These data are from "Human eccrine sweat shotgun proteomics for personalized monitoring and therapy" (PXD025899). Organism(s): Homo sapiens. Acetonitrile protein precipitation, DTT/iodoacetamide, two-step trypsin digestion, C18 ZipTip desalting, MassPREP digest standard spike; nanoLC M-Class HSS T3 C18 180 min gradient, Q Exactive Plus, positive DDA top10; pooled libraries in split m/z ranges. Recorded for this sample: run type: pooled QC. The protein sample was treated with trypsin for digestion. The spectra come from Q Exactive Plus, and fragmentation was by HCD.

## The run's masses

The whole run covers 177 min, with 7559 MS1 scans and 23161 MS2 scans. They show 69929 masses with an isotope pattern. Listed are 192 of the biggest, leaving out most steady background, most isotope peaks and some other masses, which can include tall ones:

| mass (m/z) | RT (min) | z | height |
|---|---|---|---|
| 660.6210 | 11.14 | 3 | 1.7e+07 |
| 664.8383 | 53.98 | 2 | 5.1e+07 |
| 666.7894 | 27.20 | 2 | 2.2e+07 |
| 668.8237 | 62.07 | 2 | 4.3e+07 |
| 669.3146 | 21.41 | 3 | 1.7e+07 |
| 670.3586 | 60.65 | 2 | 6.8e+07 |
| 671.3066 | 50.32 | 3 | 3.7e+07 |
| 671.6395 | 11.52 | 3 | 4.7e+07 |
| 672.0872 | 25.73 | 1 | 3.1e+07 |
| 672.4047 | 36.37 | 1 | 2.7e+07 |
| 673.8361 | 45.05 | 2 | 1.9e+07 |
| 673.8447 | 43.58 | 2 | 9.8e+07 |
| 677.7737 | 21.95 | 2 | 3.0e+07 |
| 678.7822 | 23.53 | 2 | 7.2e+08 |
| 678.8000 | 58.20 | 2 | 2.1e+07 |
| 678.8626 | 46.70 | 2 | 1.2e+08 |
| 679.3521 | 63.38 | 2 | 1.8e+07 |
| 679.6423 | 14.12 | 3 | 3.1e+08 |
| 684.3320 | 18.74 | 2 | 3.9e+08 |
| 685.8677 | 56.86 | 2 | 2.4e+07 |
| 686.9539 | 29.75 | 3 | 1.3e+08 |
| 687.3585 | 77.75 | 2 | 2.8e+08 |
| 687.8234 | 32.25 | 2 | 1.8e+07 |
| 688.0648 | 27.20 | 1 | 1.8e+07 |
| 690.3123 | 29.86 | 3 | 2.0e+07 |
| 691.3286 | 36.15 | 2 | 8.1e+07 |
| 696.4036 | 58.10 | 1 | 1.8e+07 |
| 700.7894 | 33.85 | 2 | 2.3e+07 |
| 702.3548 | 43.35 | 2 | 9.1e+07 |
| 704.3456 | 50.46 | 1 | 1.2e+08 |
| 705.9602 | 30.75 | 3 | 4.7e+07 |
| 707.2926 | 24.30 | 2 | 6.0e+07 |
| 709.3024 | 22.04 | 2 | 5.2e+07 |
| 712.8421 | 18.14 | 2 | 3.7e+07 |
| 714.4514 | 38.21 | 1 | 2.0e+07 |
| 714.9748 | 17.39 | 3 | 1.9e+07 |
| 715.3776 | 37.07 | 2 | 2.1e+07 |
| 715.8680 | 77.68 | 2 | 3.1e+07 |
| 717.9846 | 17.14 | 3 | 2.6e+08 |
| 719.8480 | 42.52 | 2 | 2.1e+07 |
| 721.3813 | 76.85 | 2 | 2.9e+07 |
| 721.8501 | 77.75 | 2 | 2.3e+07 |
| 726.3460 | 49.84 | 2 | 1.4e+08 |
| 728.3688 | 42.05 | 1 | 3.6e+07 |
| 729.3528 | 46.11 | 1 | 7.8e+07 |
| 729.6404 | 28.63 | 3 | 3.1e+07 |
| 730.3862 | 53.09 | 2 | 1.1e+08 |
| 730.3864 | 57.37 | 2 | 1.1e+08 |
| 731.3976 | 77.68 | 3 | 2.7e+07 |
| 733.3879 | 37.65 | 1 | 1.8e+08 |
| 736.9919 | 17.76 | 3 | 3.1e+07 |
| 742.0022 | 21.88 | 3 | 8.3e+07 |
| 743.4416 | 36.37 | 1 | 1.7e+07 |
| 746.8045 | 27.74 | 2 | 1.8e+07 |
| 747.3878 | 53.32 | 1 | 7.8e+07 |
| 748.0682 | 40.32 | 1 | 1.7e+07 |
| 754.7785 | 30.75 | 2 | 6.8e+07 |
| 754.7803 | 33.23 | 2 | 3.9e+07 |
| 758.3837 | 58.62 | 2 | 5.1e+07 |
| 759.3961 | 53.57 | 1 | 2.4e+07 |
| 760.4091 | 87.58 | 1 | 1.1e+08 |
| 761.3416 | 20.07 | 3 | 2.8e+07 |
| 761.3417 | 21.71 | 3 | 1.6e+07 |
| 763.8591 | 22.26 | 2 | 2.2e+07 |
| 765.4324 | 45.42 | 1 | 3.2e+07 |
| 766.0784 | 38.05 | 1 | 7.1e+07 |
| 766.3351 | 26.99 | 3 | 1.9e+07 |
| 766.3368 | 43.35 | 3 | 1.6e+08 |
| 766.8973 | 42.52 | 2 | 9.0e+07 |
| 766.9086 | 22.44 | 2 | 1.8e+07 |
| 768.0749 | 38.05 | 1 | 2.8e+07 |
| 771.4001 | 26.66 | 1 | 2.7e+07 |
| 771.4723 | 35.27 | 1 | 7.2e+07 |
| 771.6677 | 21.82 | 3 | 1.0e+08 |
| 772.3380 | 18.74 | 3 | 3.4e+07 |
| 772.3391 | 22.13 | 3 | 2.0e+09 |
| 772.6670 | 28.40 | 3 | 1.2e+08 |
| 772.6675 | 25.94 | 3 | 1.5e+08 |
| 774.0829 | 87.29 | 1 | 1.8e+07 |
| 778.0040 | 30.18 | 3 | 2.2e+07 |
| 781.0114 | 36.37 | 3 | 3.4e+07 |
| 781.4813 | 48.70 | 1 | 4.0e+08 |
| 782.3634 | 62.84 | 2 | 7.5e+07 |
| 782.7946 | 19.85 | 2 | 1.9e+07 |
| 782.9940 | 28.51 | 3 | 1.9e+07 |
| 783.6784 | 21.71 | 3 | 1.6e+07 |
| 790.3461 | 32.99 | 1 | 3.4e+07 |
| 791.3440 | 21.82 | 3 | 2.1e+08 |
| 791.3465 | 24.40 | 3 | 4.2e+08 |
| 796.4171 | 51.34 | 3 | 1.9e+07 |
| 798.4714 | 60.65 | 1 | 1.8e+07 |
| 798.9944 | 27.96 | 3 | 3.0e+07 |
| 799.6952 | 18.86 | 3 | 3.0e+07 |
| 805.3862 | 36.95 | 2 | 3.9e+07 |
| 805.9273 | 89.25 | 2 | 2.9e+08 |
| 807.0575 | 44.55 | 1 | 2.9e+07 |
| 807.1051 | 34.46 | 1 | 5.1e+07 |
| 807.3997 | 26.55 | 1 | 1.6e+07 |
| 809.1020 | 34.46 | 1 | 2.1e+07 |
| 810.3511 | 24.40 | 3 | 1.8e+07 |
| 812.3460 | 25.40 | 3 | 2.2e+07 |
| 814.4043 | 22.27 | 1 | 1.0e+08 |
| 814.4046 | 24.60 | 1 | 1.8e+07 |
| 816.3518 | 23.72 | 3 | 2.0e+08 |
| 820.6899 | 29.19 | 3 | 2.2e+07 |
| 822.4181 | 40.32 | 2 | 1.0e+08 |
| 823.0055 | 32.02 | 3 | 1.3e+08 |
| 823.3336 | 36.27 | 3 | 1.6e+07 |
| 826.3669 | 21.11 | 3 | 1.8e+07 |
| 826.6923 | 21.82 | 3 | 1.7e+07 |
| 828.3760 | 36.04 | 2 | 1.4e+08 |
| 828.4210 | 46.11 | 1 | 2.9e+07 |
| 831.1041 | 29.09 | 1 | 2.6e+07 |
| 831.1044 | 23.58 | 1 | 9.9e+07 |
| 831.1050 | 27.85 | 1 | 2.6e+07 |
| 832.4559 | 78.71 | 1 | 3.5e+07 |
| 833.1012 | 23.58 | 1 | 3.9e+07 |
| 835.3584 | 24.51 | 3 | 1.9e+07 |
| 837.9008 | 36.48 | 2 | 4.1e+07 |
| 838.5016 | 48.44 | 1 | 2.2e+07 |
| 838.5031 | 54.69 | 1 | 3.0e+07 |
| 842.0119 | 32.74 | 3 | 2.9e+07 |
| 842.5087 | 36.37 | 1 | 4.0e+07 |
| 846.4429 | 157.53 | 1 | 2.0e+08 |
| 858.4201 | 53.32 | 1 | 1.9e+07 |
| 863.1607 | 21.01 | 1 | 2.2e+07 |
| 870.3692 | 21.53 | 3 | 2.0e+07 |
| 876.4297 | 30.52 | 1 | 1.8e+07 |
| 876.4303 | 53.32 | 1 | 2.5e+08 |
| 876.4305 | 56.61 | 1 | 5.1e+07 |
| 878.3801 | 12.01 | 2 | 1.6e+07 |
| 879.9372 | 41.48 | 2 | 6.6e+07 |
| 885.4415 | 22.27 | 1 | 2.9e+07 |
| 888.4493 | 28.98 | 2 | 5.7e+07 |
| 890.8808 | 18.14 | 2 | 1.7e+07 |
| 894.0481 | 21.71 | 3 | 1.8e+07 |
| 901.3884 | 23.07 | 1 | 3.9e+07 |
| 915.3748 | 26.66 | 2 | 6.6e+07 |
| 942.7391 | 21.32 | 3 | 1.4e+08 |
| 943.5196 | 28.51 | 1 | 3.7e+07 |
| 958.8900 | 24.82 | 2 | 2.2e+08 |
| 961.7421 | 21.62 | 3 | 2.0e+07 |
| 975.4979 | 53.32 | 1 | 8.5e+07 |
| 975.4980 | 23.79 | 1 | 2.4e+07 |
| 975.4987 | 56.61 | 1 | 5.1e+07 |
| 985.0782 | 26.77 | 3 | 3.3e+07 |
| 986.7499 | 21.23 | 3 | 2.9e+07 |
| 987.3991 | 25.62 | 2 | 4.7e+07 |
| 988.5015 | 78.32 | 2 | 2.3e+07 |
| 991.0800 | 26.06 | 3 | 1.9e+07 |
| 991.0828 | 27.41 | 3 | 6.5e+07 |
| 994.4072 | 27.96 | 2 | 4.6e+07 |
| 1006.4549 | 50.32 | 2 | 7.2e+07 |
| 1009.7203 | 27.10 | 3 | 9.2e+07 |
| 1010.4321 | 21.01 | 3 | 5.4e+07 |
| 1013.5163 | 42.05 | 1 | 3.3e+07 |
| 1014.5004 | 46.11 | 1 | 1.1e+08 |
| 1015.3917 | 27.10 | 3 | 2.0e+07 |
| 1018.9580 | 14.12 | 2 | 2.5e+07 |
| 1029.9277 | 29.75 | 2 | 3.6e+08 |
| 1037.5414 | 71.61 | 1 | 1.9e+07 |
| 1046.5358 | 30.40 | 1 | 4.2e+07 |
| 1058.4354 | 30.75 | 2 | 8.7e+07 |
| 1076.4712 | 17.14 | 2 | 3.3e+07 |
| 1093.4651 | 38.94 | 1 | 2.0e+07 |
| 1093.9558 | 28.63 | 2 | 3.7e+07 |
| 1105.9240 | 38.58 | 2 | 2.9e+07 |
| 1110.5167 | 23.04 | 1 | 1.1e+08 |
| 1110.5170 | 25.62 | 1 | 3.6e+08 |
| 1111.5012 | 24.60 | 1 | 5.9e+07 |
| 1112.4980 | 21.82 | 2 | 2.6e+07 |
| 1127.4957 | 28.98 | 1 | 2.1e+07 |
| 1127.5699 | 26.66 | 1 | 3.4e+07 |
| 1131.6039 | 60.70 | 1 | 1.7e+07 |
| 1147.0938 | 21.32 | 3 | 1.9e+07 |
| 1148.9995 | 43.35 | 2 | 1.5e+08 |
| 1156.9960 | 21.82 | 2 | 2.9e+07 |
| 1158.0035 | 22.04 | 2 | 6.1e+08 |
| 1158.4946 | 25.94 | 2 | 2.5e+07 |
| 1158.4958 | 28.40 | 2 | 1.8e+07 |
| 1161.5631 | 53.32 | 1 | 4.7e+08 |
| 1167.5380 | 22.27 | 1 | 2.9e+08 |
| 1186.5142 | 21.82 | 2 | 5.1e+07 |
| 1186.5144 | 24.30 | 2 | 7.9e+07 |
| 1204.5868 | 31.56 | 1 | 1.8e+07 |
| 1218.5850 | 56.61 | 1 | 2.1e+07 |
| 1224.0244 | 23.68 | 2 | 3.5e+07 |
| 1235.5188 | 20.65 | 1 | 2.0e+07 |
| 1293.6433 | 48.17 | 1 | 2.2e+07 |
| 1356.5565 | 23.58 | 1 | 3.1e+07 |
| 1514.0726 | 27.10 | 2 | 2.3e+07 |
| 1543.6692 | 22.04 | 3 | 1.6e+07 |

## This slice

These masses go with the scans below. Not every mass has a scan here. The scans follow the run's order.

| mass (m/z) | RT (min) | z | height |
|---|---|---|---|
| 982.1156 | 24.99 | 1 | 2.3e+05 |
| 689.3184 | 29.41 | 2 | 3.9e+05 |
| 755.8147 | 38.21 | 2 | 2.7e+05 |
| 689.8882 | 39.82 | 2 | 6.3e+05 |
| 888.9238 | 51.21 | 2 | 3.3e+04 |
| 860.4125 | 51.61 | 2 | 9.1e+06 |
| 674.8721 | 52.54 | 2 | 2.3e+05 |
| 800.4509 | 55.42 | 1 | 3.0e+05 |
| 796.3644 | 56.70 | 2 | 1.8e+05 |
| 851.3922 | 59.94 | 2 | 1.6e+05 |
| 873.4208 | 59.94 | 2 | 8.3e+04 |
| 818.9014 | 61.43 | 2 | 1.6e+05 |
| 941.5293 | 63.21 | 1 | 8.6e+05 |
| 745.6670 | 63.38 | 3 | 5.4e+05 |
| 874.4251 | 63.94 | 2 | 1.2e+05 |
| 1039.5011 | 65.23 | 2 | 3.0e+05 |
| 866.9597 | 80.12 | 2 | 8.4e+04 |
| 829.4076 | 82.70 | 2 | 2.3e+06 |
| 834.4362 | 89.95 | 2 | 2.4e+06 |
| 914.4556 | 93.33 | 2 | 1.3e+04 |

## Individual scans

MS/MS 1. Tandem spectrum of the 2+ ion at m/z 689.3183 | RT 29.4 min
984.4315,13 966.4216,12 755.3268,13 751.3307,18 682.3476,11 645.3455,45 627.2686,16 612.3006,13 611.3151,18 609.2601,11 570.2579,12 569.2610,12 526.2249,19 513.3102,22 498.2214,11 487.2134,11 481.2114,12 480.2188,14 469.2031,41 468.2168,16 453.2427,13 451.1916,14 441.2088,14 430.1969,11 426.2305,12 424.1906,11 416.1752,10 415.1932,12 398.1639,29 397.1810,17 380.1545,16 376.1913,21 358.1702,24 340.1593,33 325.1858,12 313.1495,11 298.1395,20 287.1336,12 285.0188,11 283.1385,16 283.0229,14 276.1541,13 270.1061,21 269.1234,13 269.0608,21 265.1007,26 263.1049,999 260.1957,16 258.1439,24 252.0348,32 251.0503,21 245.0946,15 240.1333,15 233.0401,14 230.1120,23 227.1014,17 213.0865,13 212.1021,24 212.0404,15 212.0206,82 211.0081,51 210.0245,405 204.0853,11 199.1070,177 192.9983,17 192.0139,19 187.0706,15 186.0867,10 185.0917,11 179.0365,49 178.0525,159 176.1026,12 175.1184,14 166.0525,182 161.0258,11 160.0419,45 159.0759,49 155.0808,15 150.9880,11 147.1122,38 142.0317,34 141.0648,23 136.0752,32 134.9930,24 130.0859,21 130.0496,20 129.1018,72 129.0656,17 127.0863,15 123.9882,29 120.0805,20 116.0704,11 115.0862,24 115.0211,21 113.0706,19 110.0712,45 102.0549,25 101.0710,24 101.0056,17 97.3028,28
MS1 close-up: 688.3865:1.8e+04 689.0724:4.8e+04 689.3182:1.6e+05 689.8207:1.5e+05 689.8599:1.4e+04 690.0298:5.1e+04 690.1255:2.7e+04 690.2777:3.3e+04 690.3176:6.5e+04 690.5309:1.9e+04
Interpretation: GTEGAAGTGAQTLPM(ox)
Match confidence: strong
Runners-up: none in contention
Identified fragments:
m/z 101.07: imm Q
m/z 102.05: imm E
m/z 141.06: b(2)-18
m/z 159.08: b(2)
m/z 166.05: y(1)
m/z 199.11: y(2)-64
m/z 212.10: int. AGT-18
m/z 230.11: int. AGT
m/z 245.09: y(2)-18
m/z 263.10: y(2)
m/z 270.11: b(3)-18
m/z 287.13: int. AGTG
m/z 358.17: int. TGAQ
m/z 376.19: y(3)
m/z 398.16: b(5)-18
m/z 416.18: b(5)
m/z 469.20: b(6)-18
m/z 487.21: b(6)
m/z 526.22: b(7)-18
m/z 627.27: b(8)-18
m/z 755.33: b(10)-18
m/z 984.43: b(12)-18

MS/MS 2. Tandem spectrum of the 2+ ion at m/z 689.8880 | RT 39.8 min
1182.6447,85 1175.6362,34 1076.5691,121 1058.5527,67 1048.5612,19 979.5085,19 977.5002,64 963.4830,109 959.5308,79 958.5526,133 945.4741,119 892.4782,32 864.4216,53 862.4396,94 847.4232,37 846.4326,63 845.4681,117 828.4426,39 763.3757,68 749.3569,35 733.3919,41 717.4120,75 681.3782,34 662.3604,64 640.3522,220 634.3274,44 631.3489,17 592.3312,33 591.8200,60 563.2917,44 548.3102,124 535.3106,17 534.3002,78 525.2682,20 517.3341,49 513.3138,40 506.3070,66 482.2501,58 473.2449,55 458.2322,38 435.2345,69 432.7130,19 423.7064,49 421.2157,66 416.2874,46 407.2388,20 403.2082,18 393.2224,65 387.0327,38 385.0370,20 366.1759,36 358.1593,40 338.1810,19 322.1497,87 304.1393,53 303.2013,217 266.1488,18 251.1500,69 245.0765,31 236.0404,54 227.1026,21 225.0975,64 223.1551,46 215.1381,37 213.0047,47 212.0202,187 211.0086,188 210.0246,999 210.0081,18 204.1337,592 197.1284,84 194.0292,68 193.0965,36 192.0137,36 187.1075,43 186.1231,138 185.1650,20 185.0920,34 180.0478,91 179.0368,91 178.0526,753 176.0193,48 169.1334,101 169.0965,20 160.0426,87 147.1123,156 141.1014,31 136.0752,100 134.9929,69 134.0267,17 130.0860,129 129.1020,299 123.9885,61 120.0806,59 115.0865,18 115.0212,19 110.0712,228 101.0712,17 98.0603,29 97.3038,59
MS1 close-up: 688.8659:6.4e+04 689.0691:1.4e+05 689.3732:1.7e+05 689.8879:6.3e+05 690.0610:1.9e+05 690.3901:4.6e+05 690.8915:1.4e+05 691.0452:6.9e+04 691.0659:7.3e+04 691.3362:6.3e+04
Interpretation: VPSHLQAETLVGK
Match confidence: very strong
Runners-up: none in contention
Identified fragments:
m/z 101.07: imm Q
m/z 110.07: imm H
m/z 129.10: y(1)-18
m/z 130.09: y(1)-17
m/z 147.11: y(1)
m/z 169.13: a(2)
m/z 186.12: y(2)-18
m/z 187.11: y(2)-17
m/z 197.13: b(2)
m/z 204.13: y(2)
m/z 266.15: b(3)-18
m/z 303.20: y(3)
m/z 304.14: int. PSH-18
m/z 322.15: int. PSH
m/z 338.18: int. SHL
m/z 393.22: a(4)
m/z 403.21: b(4)-18
m/z 416.29: y(4)
m/z 421.22: b(4)
m/z 435.23: int. PSHL
m/z 473.24: b(9)-18^2
m/z 482.25: b(9)^2
m/z 506.31: a(5)
m/z 517.33: y(5)
m/z 534.30: b(5)
m/z 548.31: y(10)^2
m/z 563.29: int. PSHLQ
m/z 591.82: y(11)^2
m/z 631.35: y(12)-18^2
m/z 634.33: int. PSHLQA
m/z 640.35: y(12)^2
m/z 662.36: b(6)
m/z 681.38: prec-17^2
m/z 717.41: y(7)
m/z 733.39: b(7)
m/z 828.44: y(8)-17
m/z 845.47: y(8)
m/z 862.44: b(8)
m/z 945.47: b(9)-18
m/z 958.55: y(9)
m/z 963.48: b(9)
m/z 1058.55: b(10)-18
m/z 1076.57: b(10)
m/z 1175.64: b(11)
m/z 1182.64: y(11)

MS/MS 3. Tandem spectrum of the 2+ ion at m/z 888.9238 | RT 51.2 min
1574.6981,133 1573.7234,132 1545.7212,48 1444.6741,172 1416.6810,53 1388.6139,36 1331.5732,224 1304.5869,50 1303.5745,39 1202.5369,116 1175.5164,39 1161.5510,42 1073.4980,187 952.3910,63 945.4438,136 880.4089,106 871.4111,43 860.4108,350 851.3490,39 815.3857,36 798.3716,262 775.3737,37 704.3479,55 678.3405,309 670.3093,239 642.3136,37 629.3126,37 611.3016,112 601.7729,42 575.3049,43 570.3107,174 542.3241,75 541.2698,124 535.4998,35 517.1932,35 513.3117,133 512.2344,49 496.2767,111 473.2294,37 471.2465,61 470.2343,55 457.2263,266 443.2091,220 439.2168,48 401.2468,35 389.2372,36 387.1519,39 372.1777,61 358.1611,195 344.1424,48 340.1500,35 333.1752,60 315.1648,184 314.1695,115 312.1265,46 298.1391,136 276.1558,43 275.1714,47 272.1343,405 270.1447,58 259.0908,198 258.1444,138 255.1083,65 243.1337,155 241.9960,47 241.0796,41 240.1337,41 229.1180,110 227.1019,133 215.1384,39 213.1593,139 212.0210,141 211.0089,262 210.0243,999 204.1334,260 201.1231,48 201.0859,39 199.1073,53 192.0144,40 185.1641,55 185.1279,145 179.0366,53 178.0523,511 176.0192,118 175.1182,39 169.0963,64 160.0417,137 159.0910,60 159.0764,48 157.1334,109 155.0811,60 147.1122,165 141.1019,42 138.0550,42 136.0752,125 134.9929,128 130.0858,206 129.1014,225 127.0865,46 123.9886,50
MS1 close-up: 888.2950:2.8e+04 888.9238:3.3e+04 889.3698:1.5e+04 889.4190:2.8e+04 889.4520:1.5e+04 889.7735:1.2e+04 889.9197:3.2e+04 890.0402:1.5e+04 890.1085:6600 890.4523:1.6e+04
Interpretation: RDPTAEQFQEELE(cam)K
Match confidence: moderate
Runners-up: RDPTAEQFQEE(cam)LEK, very weak
Localization is not certain.
Identified fragments (first sequence):
m/z 129.10: y(1)-18
m/z 130.09: y(1)-17
m/z 147.11: y(1)
m/z 255.11: b(2)-17
m/z 270.14: int. PTA
m/z 272.13: b(2)
m/z 315.16: y(2)-18
m/z 333.18: y(2)
m/z 372.18: int. EEL
m/z 387.15: int. QEE
m/z 470.23: b(4)
m/z 473.23: b(8)^2
m/z 541.27: b(5)
m/z 575.30: y(4)
m/z 601.77: b(10)^2
m/z 642.31: a(6)
m/z 670.31: b(6)
m/z 704.35: y(5)
m/z 798.37: b(7)
m/z 815.39: y(6)-17
m/z 880.41: prec-17^2
m/z 945.44: b(8)
m/z 1073.50: b(9)
m/z 1202.54: b(10)
m/z 1331.57: b(11)
m/z 1444.67: b(12)

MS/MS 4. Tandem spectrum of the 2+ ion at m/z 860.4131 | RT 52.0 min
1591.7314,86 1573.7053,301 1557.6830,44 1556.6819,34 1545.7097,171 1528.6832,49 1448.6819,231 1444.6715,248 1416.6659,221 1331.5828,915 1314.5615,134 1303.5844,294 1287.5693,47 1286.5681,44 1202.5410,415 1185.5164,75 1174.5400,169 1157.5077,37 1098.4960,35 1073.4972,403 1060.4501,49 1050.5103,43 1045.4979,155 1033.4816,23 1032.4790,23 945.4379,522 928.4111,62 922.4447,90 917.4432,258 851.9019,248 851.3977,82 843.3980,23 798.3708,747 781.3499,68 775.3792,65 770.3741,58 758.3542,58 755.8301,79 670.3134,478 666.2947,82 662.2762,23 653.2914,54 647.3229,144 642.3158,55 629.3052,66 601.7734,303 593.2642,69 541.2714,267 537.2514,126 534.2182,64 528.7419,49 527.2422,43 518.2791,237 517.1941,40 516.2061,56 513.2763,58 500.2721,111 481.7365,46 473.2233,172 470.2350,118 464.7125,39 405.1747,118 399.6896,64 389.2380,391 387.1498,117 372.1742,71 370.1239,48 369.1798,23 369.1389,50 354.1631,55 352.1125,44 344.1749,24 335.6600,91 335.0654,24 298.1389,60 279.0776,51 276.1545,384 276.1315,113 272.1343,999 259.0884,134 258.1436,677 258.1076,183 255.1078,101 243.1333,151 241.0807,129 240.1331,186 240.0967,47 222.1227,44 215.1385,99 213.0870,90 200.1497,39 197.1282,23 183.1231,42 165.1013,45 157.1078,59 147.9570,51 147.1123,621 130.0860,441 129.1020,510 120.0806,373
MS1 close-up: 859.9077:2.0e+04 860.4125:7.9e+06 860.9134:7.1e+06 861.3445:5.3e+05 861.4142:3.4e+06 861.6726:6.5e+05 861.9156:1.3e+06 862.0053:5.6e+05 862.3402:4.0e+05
Interpretation: RDPTAEQFQEELEK
Match confidence: very strong
Runners-up: none in contention
Identified fragments:
m/z 120.08: imm F
m/z 129.10: y(1)-18
m/z 130.09: y(1)-17
m/z 147.11: y(1)
m/z 213.09: int. DP
m/z 215.14: int. EL-28
m/z 240.10: int. EQ-18
m/z 243.13: int. EL
m/z 255.11: b(2)-17
m/z 258.11: int. EQ
m/z 258.14: y(2)-18
m/z 272.13: b(2)
m/z 276.13: int. QF
m/z 276.15: y(2)
m/z 354.16: int. EEL-18
m/z 369.14: int. QEE-18
m/z 372.17: int. EEL
m/z 387.15: int. QEE
m/z 389.24: y(3)
m/z 399.69: b(7)^2
m/z 405.17: int. EQF
m/z 464.71: b(8)-17^2
m/z 470.24: b(4)
m/z 473.22: b(8)^2
m/z 500.27: y(4)-18
m/z 513.28: a(5)
m/z 518.28: y(4)
m/z 527.24: int. PTAEQ
m/z 528.74: b(9)-17^2
m/z 534.22: int. FQEE
m/z 537.25: b(9)^2
m/z 541.27: b(5)
m/z 593.26: b(10)-17^2
m/z 601.77: b(10)^2
m/z 642.32: a(6)
m/z 647.32: y(5)
m/z 653.29: b(6)-17
m/z 666.29: b(11)^2
m/z 670.31: b(6)
m/z 758.35: y(6)-17
m/z 770.37: a(7)
m/z 775.38: y(6)
m/z 781.35: b(7)-17
m/z 798.37: b(7)
m/z 851.40: prec-18^2
m/z 851.90: prec-17^2
m/z 917.44: a(8)
m/z 922.44: y(7)
m/z 928.41: b(8)-17
m/z 945.44: b(8)
m/z 1033.48: y(8)-17
m/z 1045.50: a(9)
m/z 1050.51: y(8)
m/z 1073.50: b(9)
m/z 1174.54: a(10)
m/z 1185.52: b(10)-17
m/z 1202.54: b(10)
m/z 1303.58: a(11)
m/z 1314.56: b(11)-17
m/z 1331.58: b(11)
m/z 1416.67: a(12)
m/z 1444.67: b(12)
m/z 1448.68: y(12)
m/z 1545.71: y(13)-18
m/z 1556.68: b(13)-17
m/z 1557.68: b(13)-17 13C
m/z 1573.71: b(13)

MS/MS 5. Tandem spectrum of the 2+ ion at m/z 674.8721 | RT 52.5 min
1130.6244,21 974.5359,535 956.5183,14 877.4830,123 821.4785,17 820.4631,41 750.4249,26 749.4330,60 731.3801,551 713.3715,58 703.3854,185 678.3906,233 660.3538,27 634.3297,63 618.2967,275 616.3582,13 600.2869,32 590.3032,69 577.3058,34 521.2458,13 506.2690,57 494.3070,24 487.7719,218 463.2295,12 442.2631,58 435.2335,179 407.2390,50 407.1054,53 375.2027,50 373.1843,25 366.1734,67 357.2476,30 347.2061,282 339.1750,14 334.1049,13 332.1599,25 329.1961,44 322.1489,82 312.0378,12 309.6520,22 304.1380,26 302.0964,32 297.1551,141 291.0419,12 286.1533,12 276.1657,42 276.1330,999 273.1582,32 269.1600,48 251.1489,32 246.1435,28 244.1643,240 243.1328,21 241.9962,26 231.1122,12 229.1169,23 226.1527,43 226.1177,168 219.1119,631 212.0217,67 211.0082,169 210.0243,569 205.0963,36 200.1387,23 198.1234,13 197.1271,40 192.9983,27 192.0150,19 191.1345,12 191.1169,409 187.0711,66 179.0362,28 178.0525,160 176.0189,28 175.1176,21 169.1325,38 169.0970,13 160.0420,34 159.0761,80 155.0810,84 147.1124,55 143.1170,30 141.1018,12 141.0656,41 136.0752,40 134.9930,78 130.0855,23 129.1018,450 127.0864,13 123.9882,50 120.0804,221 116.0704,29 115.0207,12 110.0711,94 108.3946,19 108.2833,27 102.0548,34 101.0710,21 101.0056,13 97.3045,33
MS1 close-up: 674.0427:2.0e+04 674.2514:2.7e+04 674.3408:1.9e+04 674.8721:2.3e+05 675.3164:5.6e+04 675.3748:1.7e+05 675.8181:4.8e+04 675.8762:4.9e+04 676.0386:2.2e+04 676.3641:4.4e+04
Interpretation: AFGVPGAAPSHLPK
Match confidence: very strong
Runners-up: none in contention
Identified fragments:
m/z 110.07: imm H
m/z 120.08: imm F
m/z 127.09: int. PG-28
m/z 129.10: y(1)-18
m/z 130.09: y(1)-17
m/z 141.10: int. AP-28
m/z 147.11: y(1)
m/z 155.08: int. PG
m/z 169.10: int. AP
m/z 169.13: int. VP-28
m/z 191.12: a(2)
m/z 197.13: int. VP
m/z 205.10: int. FG
m/z 219.11: b(2)
m/z 226.12: int. PGA
m/z 226.15: y(2)-18
m/z 244.16: y(2)
m/z 251.15: int. HL
m/z 276.13: b(3)
m/z 297.16: int. PGAA
m/z 304.14: int. PSH-18
m/z 322.15: int. PSH
m/z 347.21: a(4)
m/z 357.25: y(3)
m/z 375.20: b(4)
m/z 435.23: int. PSHL
m/z 487.77: y(10)^2
m/z 494.31: y(4)
m/z 678.39: y(6)
m/z 749.43: y(7)
m/z 820.46: y(8)
m/z 877.48: y(9)
m/z 956.52: y(10)-18
m/z 974.54: y(10)
m/z 1130.62: y(12)

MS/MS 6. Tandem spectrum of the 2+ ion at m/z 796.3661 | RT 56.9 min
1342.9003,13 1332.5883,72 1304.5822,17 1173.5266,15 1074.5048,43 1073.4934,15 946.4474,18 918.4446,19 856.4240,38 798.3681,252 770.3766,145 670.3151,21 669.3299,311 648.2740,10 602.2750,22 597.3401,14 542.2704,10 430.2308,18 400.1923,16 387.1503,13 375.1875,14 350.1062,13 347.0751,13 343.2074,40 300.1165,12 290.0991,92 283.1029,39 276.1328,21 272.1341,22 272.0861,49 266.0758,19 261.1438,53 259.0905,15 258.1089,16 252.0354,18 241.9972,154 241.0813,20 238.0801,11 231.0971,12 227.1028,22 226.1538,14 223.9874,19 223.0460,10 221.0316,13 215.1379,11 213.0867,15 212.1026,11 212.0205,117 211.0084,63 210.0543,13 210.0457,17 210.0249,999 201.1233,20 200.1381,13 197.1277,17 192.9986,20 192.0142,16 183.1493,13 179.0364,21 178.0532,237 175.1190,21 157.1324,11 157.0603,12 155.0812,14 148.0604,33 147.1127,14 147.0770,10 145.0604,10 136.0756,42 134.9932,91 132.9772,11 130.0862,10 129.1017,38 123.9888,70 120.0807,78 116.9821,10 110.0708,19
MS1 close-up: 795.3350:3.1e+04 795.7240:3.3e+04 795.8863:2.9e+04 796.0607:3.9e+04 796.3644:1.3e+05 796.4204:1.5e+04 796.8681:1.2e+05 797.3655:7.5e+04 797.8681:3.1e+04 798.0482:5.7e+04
Compared with scan 4, this peptide measures about 128.09 Da lighter. The peaks in common include scan 4's b(2), b(6), b(7) and b(9). Moved by the same mass: scan 4's y(2) to 148.06 (y(1) here), y(3) to 261.14 (y(2) here).
Interpretation: RDPTAEQFQEELE
Match confidence: weak
Runners-up: none in contention
Identified fragments:
m/z 120.08: imm F
m/z 148.06: y(1)
m/z 261.14: y(2)
m/z 272.13: b(2)
m/z 670.32: b(6)
m/z 770.38: a(7)
m/z 798.37: b(7)
m/z 1073.49: b(9)

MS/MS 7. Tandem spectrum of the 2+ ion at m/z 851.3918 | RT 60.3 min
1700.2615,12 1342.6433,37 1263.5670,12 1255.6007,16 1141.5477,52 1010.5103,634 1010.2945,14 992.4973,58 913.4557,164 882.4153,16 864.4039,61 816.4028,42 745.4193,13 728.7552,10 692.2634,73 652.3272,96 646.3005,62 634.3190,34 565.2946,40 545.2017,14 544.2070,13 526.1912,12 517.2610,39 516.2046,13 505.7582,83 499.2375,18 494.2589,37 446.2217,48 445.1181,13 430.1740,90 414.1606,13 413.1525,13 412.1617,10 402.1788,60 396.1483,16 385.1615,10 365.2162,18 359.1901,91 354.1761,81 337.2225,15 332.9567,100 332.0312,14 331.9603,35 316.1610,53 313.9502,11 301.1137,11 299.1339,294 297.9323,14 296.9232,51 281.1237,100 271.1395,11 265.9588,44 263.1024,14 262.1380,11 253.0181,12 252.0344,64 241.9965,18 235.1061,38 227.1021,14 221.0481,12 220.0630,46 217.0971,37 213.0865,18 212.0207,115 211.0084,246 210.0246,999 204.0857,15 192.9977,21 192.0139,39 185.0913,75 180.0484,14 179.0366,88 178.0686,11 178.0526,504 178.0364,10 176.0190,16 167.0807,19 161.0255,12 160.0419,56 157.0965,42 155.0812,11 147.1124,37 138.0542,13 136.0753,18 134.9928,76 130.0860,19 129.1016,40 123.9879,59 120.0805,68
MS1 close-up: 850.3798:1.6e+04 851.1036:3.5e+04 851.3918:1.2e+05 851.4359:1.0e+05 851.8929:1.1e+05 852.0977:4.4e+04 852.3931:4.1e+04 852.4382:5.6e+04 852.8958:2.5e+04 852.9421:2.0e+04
Interpretation: FDPSNMPPGIEASPDK
Match confidence: very strong
Runners-up: none in contention
Identified fragments:
m/z 120.08: imm F
m/z 129.10: y(1)-18
m/z 130.09: y(1)-17
m/z 147.11: y(1)
m/z 235.11: a(2)
m/z 262.14: y(2)
m/z 263.10: b(2)
m/z 281.12: int. PSN-18
m/z 299.13: int. PSN
m/z 359.19: y(3)
m/z 365.22: int. PPGI
m/z 414.16: int. DPSN
m/z 430.17: int. PSNM
m/z 446.22: y(4)
m/z 494.26: int. PPGIE
m/z 505.76: y(10)^2
m/z 517.26: y(5)
m/z 565.29: int. PPGIEA
m/z 646.30: y(6)
m/z 692.26: b(6)
m/z 816.40: y(8)
m/z 913.46: y(9)
m/z 992.50: y(10)-18
m/z 1010.51: y(10)
m/z 1141.55: y(11)
m/z 1255.60: y(12)

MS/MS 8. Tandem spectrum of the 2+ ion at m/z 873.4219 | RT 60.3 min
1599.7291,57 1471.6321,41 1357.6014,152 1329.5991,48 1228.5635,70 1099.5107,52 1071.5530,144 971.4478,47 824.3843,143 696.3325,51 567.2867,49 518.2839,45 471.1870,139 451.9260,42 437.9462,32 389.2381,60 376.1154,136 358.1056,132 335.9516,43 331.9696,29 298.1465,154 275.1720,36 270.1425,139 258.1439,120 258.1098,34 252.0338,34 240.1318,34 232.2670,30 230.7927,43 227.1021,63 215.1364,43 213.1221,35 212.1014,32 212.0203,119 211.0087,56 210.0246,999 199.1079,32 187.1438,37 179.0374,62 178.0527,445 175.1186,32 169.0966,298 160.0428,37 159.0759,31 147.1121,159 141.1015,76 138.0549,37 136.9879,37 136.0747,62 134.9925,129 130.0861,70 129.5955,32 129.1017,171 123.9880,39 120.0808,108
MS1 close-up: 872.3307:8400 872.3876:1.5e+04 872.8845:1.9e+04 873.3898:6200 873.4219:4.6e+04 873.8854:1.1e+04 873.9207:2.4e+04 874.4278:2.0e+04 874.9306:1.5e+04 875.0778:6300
Compared with scan 4, the neutral mass is about 26.02 Da heavier. Recurring here: scan 4's y(1), y(3) and y(4). Shifted by that mass: that scan's b(2) to 298.15, b(5) to 567.29, b(6) to 696.33, b(7) to 824.38, b(8) to 971.45.
Interpretation: (+26)-RDPTAEQFQEELEK
Match confidence: moderate
Runners-up: none in contention
Identified fragments:
m/z 120.08: imm F
m/z 129.10: y(1)-18
m/z 130.09: y(1)-17
m/z 147.11: y(1)
m/z 258.14: y(2)-18
m/z 270.14: int. PTA
m/z 298.15: b(2)
m/z 389.24: y(3)
m/z 518.28: y(4)
m/z 567.29: b(5)
m/z 696.33: b(6)
m/z 824.38: b(7)
m/z 971.45: b(8)
m/z 1099.51: b(9)
m/z 1228.56: b(10)
m/z 1329.60: a(11)
m/z 1357.60: b(11)
m/z 1599.73: b(13)

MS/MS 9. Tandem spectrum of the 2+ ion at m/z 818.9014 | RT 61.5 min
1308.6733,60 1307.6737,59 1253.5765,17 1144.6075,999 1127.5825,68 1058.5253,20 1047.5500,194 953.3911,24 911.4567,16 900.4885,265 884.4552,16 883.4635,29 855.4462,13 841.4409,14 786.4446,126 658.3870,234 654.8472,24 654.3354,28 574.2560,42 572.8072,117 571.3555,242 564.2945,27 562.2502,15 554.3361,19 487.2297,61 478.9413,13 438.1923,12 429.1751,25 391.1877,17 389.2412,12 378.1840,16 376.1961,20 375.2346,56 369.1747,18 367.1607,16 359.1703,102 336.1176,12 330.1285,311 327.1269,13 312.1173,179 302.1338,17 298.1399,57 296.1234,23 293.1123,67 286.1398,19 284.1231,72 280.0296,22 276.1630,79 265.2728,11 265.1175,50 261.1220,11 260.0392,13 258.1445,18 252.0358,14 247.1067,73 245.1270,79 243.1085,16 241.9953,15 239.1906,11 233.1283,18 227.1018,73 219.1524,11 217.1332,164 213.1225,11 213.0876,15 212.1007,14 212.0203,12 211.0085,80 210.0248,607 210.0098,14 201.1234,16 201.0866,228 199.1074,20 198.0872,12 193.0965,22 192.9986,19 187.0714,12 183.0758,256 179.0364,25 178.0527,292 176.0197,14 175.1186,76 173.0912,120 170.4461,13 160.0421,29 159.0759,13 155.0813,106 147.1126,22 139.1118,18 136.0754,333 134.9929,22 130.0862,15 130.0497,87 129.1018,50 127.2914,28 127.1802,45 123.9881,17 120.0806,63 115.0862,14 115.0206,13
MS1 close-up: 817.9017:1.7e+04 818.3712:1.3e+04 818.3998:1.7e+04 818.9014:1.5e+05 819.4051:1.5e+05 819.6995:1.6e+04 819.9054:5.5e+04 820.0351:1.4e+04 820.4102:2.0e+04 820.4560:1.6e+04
Interpretation: EAEYPFNQSPVVTR
Match confidence: very strong
Runners-up: none in contention
Identified fragments:
m/z 120.08: imm F
m/z 136.08: imm Y
m/z 173.09: a(2)
m/z 175.12: y(1)
m/z 183.08: b(2)-18
m/z 201.09: b(2)
m/z 201.12: int. VT
m/z 217.13: int. PF-28
m/z 233.13: int. YP-28
m/z 243.11: int. NQ
m/z 245.13: int. PF
m/z 261.12: int. YP
m/z 265.12: int. EY-28
m/z 276.16: y(2)
m/z 293.11: int. EY
m/z 302.13: a(3)
m/z 312.12: b(3)-18
m/z 330.13: b(3)
m/z 359.17: int. PFN
m/z 375.23: y(3)
m/z 487.23: int. PFNQ
m/z 564.29: y(10)-17^2
m/z 571.36: y(5)
m/z 572.81: y(10)^2
m/z 654.34: y(11)^2
m/z 658.39: y(6)
m/z 786.44: y(7)
m/z 883.46: y(8)-17
m/z 900.49: y(8)
m/z 1047.55: y(9)
m/z 1127.58: y(10)-17
m/z 1144.61: y(10)
m/z 1307.67: y(11)
m/z 1308.67: y(11) 13C

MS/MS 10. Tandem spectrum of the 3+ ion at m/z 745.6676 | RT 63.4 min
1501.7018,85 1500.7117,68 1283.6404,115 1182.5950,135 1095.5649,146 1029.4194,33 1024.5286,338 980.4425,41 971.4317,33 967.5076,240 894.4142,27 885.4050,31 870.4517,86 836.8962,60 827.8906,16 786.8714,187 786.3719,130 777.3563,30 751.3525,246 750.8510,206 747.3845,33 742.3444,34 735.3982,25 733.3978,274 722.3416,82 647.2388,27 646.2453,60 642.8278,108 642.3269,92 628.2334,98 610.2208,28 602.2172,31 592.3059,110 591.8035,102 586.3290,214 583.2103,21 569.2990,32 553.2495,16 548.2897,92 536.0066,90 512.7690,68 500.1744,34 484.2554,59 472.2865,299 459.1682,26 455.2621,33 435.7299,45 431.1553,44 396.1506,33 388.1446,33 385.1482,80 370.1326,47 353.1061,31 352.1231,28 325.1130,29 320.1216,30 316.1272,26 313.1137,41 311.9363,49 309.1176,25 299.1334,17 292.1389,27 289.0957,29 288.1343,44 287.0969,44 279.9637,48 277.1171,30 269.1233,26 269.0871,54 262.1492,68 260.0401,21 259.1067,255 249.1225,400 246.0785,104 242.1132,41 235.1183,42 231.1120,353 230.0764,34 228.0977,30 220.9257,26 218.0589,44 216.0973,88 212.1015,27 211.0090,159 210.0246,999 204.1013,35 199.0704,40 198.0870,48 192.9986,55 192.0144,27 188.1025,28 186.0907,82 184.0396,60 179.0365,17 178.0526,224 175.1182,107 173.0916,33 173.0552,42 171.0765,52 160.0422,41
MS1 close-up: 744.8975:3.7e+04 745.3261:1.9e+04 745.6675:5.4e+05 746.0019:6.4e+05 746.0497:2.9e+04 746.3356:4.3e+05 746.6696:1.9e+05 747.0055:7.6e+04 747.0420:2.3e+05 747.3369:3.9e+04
Interpretation: EFGDNTAGC(cam)TSAGPHFNPLSR
Match confidence: very strong
Runners-up: none in contention
Identified fragments:
m/z 173.06: int. GD
m/z 173.09: int. TA
m/z 175.12: y(1)
m/z 188.10: int. NT-28
m/z 198.09: int. NT-18
m/z 212.10: int. NP
m/z 216.10: int. NT
m/z 218.06: int. GC(cam)
m/z 230.08: int. DN
m/z 235.12: int. PH
m/z 249.12: a(2)
m/z 259.11: b(2)-18
m/z 262.15: y(2)
m/z 277.12: b(2)
m/z 287.10: int. GDN
m/z 289.10: int. AGC(cam)
m/z 292.14: int. GPH
m/z 316.13: b(3)-18
m/z 320.12: int. FGD
m/z 388.14: int. GDNT
m/z 431.16: b(4)-18
m/z 435.73: y(7)^2
m/z 455.26: y(4)-17
m/z 472.29: y(4)
m/z 484.26: y(8)^2
m/z 512.77: y(9)^2
m/z 548.29: y(10)^2
m/z 569.30: y(5)-17
m/z 586.33: y(5)
m/z 591.80: y(11)^2
m/z 592.31: y(11)^2 13C
m/z 642.33: y(12)^2
m/z 642.83: y(12)^2 13C
m/z 646.25: b(6)-18
m/z 722.34: y(13)^2
m/z 733.40: y(6)
m/z 742.34: y(14)-17^2
m/z 750.85: y(14)^2
m/z 751.35: y(14)^2 13C
m/z 777.36: y(15)-18^2
m/z 786.37: y(15)^2
m/z 786.87: y(15)^2 13C
m/z 827.89: y(16)-18^2
m/z 836.90: y(16)^2
m/z 870.45: y(7)
m/z 885.41: y(17)-17^2
m/z 967.51: y(8)
m/z 971.43: y(19)-17^2
m/z 1024.53: y(9)
m/z 1095.56: y(10)
m/z 1182.60: y(11)
m/z 1283.64: y(12)
m/z 1500.71: y(14)

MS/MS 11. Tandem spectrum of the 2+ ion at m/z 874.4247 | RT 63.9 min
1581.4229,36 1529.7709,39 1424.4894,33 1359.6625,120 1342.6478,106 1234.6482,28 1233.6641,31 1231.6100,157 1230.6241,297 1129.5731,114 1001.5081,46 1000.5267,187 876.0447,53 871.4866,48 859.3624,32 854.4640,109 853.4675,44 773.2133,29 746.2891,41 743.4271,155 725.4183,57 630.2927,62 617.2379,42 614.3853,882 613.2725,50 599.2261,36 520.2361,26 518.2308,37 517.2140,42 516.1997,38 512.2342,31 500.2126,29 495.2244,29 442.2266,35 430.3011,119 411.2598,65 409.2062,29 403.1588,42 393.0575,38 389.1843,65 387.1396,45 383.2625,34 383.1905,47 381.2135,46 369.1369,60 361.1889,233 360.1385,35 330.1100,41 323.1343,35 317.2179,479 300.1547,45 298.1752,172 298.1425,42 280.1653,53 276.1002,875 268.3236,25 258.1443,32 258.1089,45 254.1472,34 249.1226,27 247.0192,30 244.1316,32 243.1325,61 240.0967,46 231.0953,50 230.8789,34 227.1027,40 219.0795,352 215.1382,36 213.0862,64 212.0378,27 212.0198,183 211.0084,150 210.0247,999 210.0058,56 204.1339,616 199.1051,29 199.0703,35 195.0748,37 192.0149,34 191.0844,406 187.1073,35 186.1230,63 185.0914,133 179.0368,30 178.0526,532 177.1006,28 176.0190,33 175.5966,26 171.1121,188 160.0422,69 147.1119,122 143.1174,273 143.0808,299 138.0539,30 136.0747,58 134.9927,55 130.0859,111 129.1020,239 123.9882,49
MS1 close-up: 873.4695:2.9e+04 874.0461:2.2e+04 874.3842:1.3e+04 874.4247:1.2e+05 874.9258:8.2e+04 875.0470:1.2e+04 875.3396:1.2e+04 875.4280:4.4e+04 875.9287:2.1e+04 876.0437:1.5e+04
Interpretation: SMGLETEEQEPSIIGK
Match confidence: very strong
Runners-up: none in contention
Identified fragments:
m/z 129.10: y(1)-18
m/z 130.09: y(1)-17
m/z 143.12: int. GL-28
m/z 147.11: y(1)
m/z 171.11: int. GL
m/z 185.09: int. PS
m/z 186.12: y(2)-18
m/z 187.11: y(2)-17
m/z 191.08: a(2)
m/z 199.11: int. EP-28
m/z 204.13: y(2)
m/z 213.09: int. ET-18
m/z 215.14: int. LE-28
m/z 219.08: b(2)
m/z 227.10: int. EP
m/z 231.10: int. ET
m/z 240.10: int. EQ-18
m/z 243.13: int. LE
m/z 258.11: int. EQ
m/z 276.10: b(3)
m/z 280.17: int. PSI-18
m/z 298.18: int. PSI
m/z 300.15: int. GLE
m/z 317.22: y(3)
m/z 360.14: int. ETE
m/z 361.19: a(4)
m/z 389.18: b(4)
m/z 411.26: int. PSII
m/z 430.30: y(4)
m/z 500.21: b(5)-18
m/z 518.23: b(5)
m/z 614.39: y(6)
m/z 725.42: y(7)-18
m/z 743.43: y(7)
m/z 853.47: y(8)-18
m/z 854.46: y(8)-17
m/z 871.49: y(8)
m/z 1000.53: y(9)
m/z 1129.57: y(10)
m/z 1230.62: y(11)
m/z 1359.66: y(12)
m/z 1529.77: y(14)

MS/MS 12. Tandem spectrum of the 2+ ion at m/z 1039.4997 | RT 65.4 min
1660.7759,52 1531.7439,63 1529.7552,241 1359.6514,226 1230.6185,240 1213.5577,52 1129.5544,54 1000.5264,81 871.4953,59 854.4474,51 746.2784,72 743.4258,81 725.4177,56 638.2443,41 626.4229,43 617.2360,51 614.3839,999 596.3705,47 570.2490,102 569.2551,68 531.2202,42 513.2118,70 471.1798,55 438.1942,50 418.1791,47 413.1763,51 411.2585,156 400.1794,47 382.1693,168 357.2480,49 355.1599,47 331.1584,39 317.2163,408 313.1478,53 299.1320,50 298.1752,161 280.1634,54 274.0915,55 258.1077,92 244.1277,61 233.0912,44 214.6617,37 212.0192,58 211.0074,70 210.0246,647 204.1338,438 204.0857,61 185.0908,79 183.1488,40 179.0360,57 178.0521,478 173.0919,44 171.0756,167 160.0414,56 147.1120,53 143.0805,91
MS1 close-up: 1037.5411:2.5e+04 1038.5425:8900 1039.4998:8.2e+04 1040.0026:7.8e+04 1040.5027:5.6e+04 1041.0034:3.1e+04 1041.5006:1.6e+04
Against scan 11, this peptide measures about 330.15 Da heavier. The peaks in common include scan 11's y(6), y(7), y(8), y(9), y(10), y(11), y(12) and y(14).
Interpretation: AATSSMGLETEEQEPSIIGK
Match confidence: very strong
Runners-up: none in contention
Identified fragments:
m/z 143.08: b(2)
m/z 147.11: y(1)
m/z 173.09: int. AT
m/z 185.09: int. PS
m/z 204.13: y(2)
m/z 244.13: b(3)
m/z 258.11: int. EQ
m/z 280.16: int. PSI-18
m/z 298.18: int. PSI
m/z 313.15: b(4)-18
m/z 317.22: y(3)
m/z 331.16: b(4)
m/z 355.16: int. QEP
m/z 400.18: b(5)-18
m/z 411.26: int. PSII
m/z 531.22: b(6)-18
m/z 596.37: y(6)-18
m/z 614.38: y(6)
m/z 725.42: y(7)-18
m/z 743.43: y(7)
m/z 854.45: y(8)-17
m/z 871.50: y(8)
m/z 1000.53: y(9)
m/z 1129.55: y(10)
m/z 1230.62: y(11)
m/z 1359.65: y(12)
m/z 1529.76: y(14)

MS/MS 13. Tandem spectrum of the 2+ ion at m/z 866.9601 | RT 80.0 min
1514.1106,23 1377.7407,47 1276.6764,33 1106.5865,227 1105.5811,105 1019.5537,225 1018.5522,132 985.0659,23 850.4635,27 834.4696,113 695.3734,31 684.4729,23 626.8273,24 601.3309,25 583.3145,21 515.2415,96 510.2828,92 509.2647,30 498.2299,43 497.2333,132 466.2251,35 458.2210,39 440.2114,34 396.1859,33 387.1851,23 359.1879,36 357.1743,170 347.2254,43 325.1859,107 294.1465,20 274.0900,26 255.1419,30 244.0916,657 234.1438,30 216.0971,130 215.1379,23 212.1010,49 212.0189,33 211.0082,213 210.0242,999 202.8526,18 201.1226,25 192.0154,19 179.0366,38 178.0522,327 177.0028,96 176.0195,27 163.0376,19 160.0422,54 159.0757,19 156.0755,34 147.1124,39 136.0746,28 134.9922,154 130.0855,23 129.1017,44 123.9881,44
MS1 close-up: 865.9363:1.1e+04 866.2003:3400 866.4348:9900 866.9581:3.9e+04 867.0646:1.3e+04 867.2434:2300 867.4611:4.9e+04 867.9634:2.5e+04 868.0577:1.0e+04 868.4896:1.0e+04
Interpretation: (cam)-ADLTGISPSPNLYLSK
Match confidence: moderate
Runners-up: none in contention
Identified fragments:
m/z 129.10: y(1)-18
m/z 130.09: y(1)-17
m/z 136.07: imm Y
m/z 147.11: y(1)
m/z 216.10: a(2)
m/z 234.14: y(2)
m/z 244.09: b(2)
m/z 325.19: int. PNL
m/z 347.23: y(3)
m/z 357.17: b(3)
m/z 359.19: int. TGIS
m/z 387.19: int. DLTG
m/z 396.19: int. PSPN
m/z 440.21: b(4)-18
m/z 458.22: b(4)
m/z 497.23: b(5)-18
m/z 509.26: int. PSPNL
m/z 510.28: y(4)
m/z 515.24: b(5)
m/z 601.33: y(11)-17^2
m/z 834.47: y(7)
m/z 1018.55: y(9)
m/z 1105.58: y(10)

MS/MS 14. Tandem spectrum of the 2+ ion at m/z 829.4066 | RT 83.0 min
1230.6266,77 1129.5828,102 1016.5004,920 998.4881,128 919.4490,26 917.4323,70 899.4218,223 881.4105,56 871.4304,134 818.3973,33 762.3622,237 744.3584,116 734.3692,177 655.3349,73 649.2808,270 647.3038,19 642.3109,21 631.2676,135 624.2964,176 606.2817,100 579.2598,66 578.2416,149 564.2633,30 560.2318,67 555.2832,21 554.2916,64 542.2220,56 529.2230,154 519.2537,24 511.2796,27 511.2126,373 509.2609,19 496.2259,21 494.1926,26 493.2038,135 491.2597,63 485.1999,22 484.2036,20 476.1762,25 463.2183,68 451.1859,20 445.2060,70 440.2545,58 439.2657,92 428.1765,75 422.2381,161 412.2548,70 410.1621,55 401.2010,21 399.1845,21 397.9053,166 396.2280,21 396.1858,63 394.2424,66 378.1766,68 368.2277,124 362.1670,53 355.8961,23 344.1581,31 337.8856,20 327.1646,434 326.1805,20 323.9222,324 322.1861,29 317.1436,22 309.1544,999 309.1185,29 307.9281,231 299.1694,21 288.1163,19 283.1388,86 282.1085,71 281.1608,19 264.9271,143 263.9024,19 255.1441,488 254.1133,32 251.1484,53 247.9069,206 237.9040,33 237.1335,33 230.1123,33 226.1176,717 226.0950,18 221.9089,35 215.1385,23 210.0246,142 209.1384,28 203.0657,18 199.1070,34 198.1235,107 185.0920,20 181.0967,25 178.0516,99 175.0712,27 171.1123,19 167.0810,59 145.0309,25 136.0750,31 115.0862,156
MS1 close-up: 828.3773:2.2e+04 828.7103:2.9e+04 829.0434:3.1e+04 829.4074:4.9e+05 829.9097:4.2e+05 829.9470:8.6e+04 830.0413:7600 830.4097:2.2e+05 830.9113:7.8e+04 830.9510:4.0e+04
Interpretation: DSPQTIPTYTDALHV
Match confidence: very strong
Runners-up: none in contention
Identified fragments:
m/z 136.08: imm Y
m/z 175.07: a(2)
m/z 203.07: b(2)
m/z 237.13: y(2)-18
m/z 255.14: y(2)
m/z 282.11: b(3)-18
m/z 288.12: int. TDA
m/z 309.15: int. PQT-18
m/z 322.19: int. ALH
m/z 327.16: int. PQT
m/z 344.16: int. PTY-18
m/z 362.17: int. PTY
m/z 368.23: y(3)
m/z 401.20: int. TDAL
m/z 410.16: b(4)-18
m/z 428.18: b(4)
m/z 439.27: y(4)
m/z 463.22: int. PTYT
m/z 511.21: b(5)-18
m/z 529.22: b(5)
m/z 554.29: y(5)
m/z 578.24: int. PTYTD
m/z 624.30: b(6)-18
m/z 642.31: b(6)
m/z 649.28: int. PTYTDA
m/z 655.33: y(6)
m/z 818.40: y(7)
m/z 919.45: y(8)
m/z 998.49: y(9)-18
m/z 1016.50: y(9)
m/z 1129.58: y(10)
m/z 1230.63: y(11)

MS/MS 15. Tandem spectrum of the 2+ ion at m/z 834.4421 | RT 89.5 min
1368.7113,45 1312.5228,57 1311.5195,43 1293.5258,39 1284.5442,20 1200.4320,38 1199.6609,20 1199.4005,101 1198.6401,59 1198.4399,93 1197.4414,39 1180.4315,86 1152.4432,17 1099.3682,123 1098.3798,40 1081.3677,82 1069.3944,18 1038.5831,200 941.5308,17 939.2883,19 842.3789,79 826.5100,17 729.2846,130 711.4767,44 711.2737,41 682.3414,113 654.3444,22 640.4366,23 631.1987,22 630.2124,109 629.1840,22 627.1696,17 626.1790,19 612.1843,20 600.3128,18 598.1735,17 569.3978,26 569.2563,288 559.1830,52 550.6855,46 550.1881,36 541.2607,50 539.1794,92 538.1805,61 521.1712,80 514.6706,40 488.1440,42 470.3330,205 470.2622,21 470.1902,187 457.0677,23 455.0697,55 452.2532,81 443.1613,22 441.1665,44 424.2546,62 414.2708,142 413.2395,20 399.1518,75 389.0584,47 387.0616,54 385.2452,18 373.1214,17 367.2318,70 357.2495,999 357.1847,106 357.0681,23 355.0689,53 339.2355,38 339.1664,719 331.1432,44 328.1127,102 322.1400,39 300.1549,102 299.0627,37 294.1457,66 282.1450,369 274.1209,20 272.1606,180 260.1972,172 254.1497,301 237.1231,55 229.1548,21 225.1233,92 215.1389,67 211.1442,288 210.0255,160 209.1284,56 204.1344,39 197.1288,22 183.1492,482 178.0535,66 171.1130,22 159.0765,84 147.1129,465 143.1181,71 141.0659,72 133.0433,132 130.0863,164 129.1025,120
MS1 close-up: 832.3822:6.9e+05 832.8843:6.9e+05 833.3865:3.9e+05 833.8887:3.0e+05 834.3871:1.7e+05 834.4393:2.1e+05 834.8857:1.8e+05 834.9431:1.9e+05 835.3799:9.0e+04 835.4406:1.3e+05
Interpretation: E(cam)LGIC(cam)PDDAAVIPIK
Match confidence: very weak
Runners-up: (cam)-ELGIC(cam)PDDAAVIPIK, very weak
Localization is not certain.
Identified fragments (first sequence):
m/z 129.10: y(1)-18
m/z 130.09: y(1)-17
m/z 133.04: imm C(cam)
m/z 143.12: int. LG-28
m/z 147.11: y(1)
m/z 159.08: a(1)
m/z 171.11: int. LG
m/z 183.15: int. IP-28
m/z 211.14: int. IP
m/z 260.20: y(2)
m/z 272.16: a(2)
m/z 274.12: int. IC(cam)
m/z 282.15: b(2)-18
m/z 300.15: b(2)
m/z 328.11: int. PDD
m/z 331.14: int. GIC(cam)
m/z 339.17: b(3)-18
m/z 357.25: y(3)
m/z 399.15: int. PDDA
m/z 452.25: b(4)-18
m/z 470.19: int. PDDAA
m/z 470.26: b(4)
m/z 470.33: y(4)
m/z 488.14: int. C(cam)PDD
m/z 569.26: int. PDDAAV
m/z 569.40: y(5)
m/z 640.44: y(6)
m/z 711.48: y(7)
m/z 826.51: y(8)
m/z 842.38: b(7)
m/z 941.53: y(9)
m/z 1038.58: y(10)
m/z 1368.71: y(13)

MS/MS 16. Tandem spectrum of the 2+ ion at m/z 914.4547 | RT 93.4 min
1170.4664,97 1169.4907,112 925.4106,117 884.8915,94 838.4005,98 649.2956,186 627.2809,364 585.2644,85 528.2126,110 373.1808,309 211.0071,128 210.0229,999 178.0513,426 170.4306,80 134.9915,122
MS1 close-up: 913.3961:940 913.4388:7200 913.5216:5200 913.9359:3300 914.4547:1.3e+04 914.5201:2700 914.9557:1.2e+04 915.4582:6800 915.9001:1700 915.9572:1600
Interpretation: FGGEHVPNSPFQVTALAG
Match confidence: strong
Runners-up: none in contention
Identified fragments:
m/z 373.18: int. PFQ
m/z 528.21: b(5)
m/z 585.26: b(11)^2
m/z 627.28: b(6)
m/z 649.30: b(12)^2
m/z 925.41: b(9)

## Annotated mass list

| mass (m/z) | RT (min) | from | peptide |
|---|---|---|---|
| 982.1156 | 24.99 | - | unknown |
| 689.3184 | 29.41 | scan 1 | GTEGAAGTGAQTLPM(ox) |
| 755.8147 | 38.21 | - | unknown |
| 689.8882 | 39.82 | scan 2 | VPSHLQAETLVGK |
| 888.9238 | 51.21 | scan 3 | RDPTAEQFQEELE(cam)K (uncertain) |
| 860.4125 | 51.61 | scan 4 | RDPTAEQFQEELEK |
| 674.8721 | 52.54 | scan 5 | AFGVPGAAPSHLPK |
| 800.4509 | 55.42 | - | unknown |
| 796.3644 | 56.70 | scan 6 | RDPTAEQFQEELE (uncertain) |
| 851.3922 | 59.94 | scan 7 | FDPSNMPPGIEASPDK |
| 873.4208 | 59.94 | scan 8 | (+26)-RDPTAEQFQEELEK (uncertain) |
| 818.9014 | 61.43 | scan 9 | EAEYPFNQSPVVTR |
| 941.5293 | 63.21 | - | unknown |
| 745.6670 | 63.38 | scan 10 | EFGDNTAGC(cam)TSAGPHFNPLSR |
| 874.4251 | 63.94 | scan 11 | SMGLETEEQEPSIIGK |
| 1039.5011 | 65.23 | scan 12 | AATSSMGLETEEQEPSIIGK |
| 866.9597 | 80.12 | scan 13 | (cam)-ADLTGISPSPNLYLSK (uncertain) |
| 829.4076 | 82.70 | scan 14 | DSPQTIPTYTDALHV |
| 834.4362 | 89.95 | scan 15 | E(cam)LGIC(cam)PDDAAVIPIK (only a guess) |
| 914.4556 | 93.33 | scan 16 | FGGEHVPNSPFQVTALAG |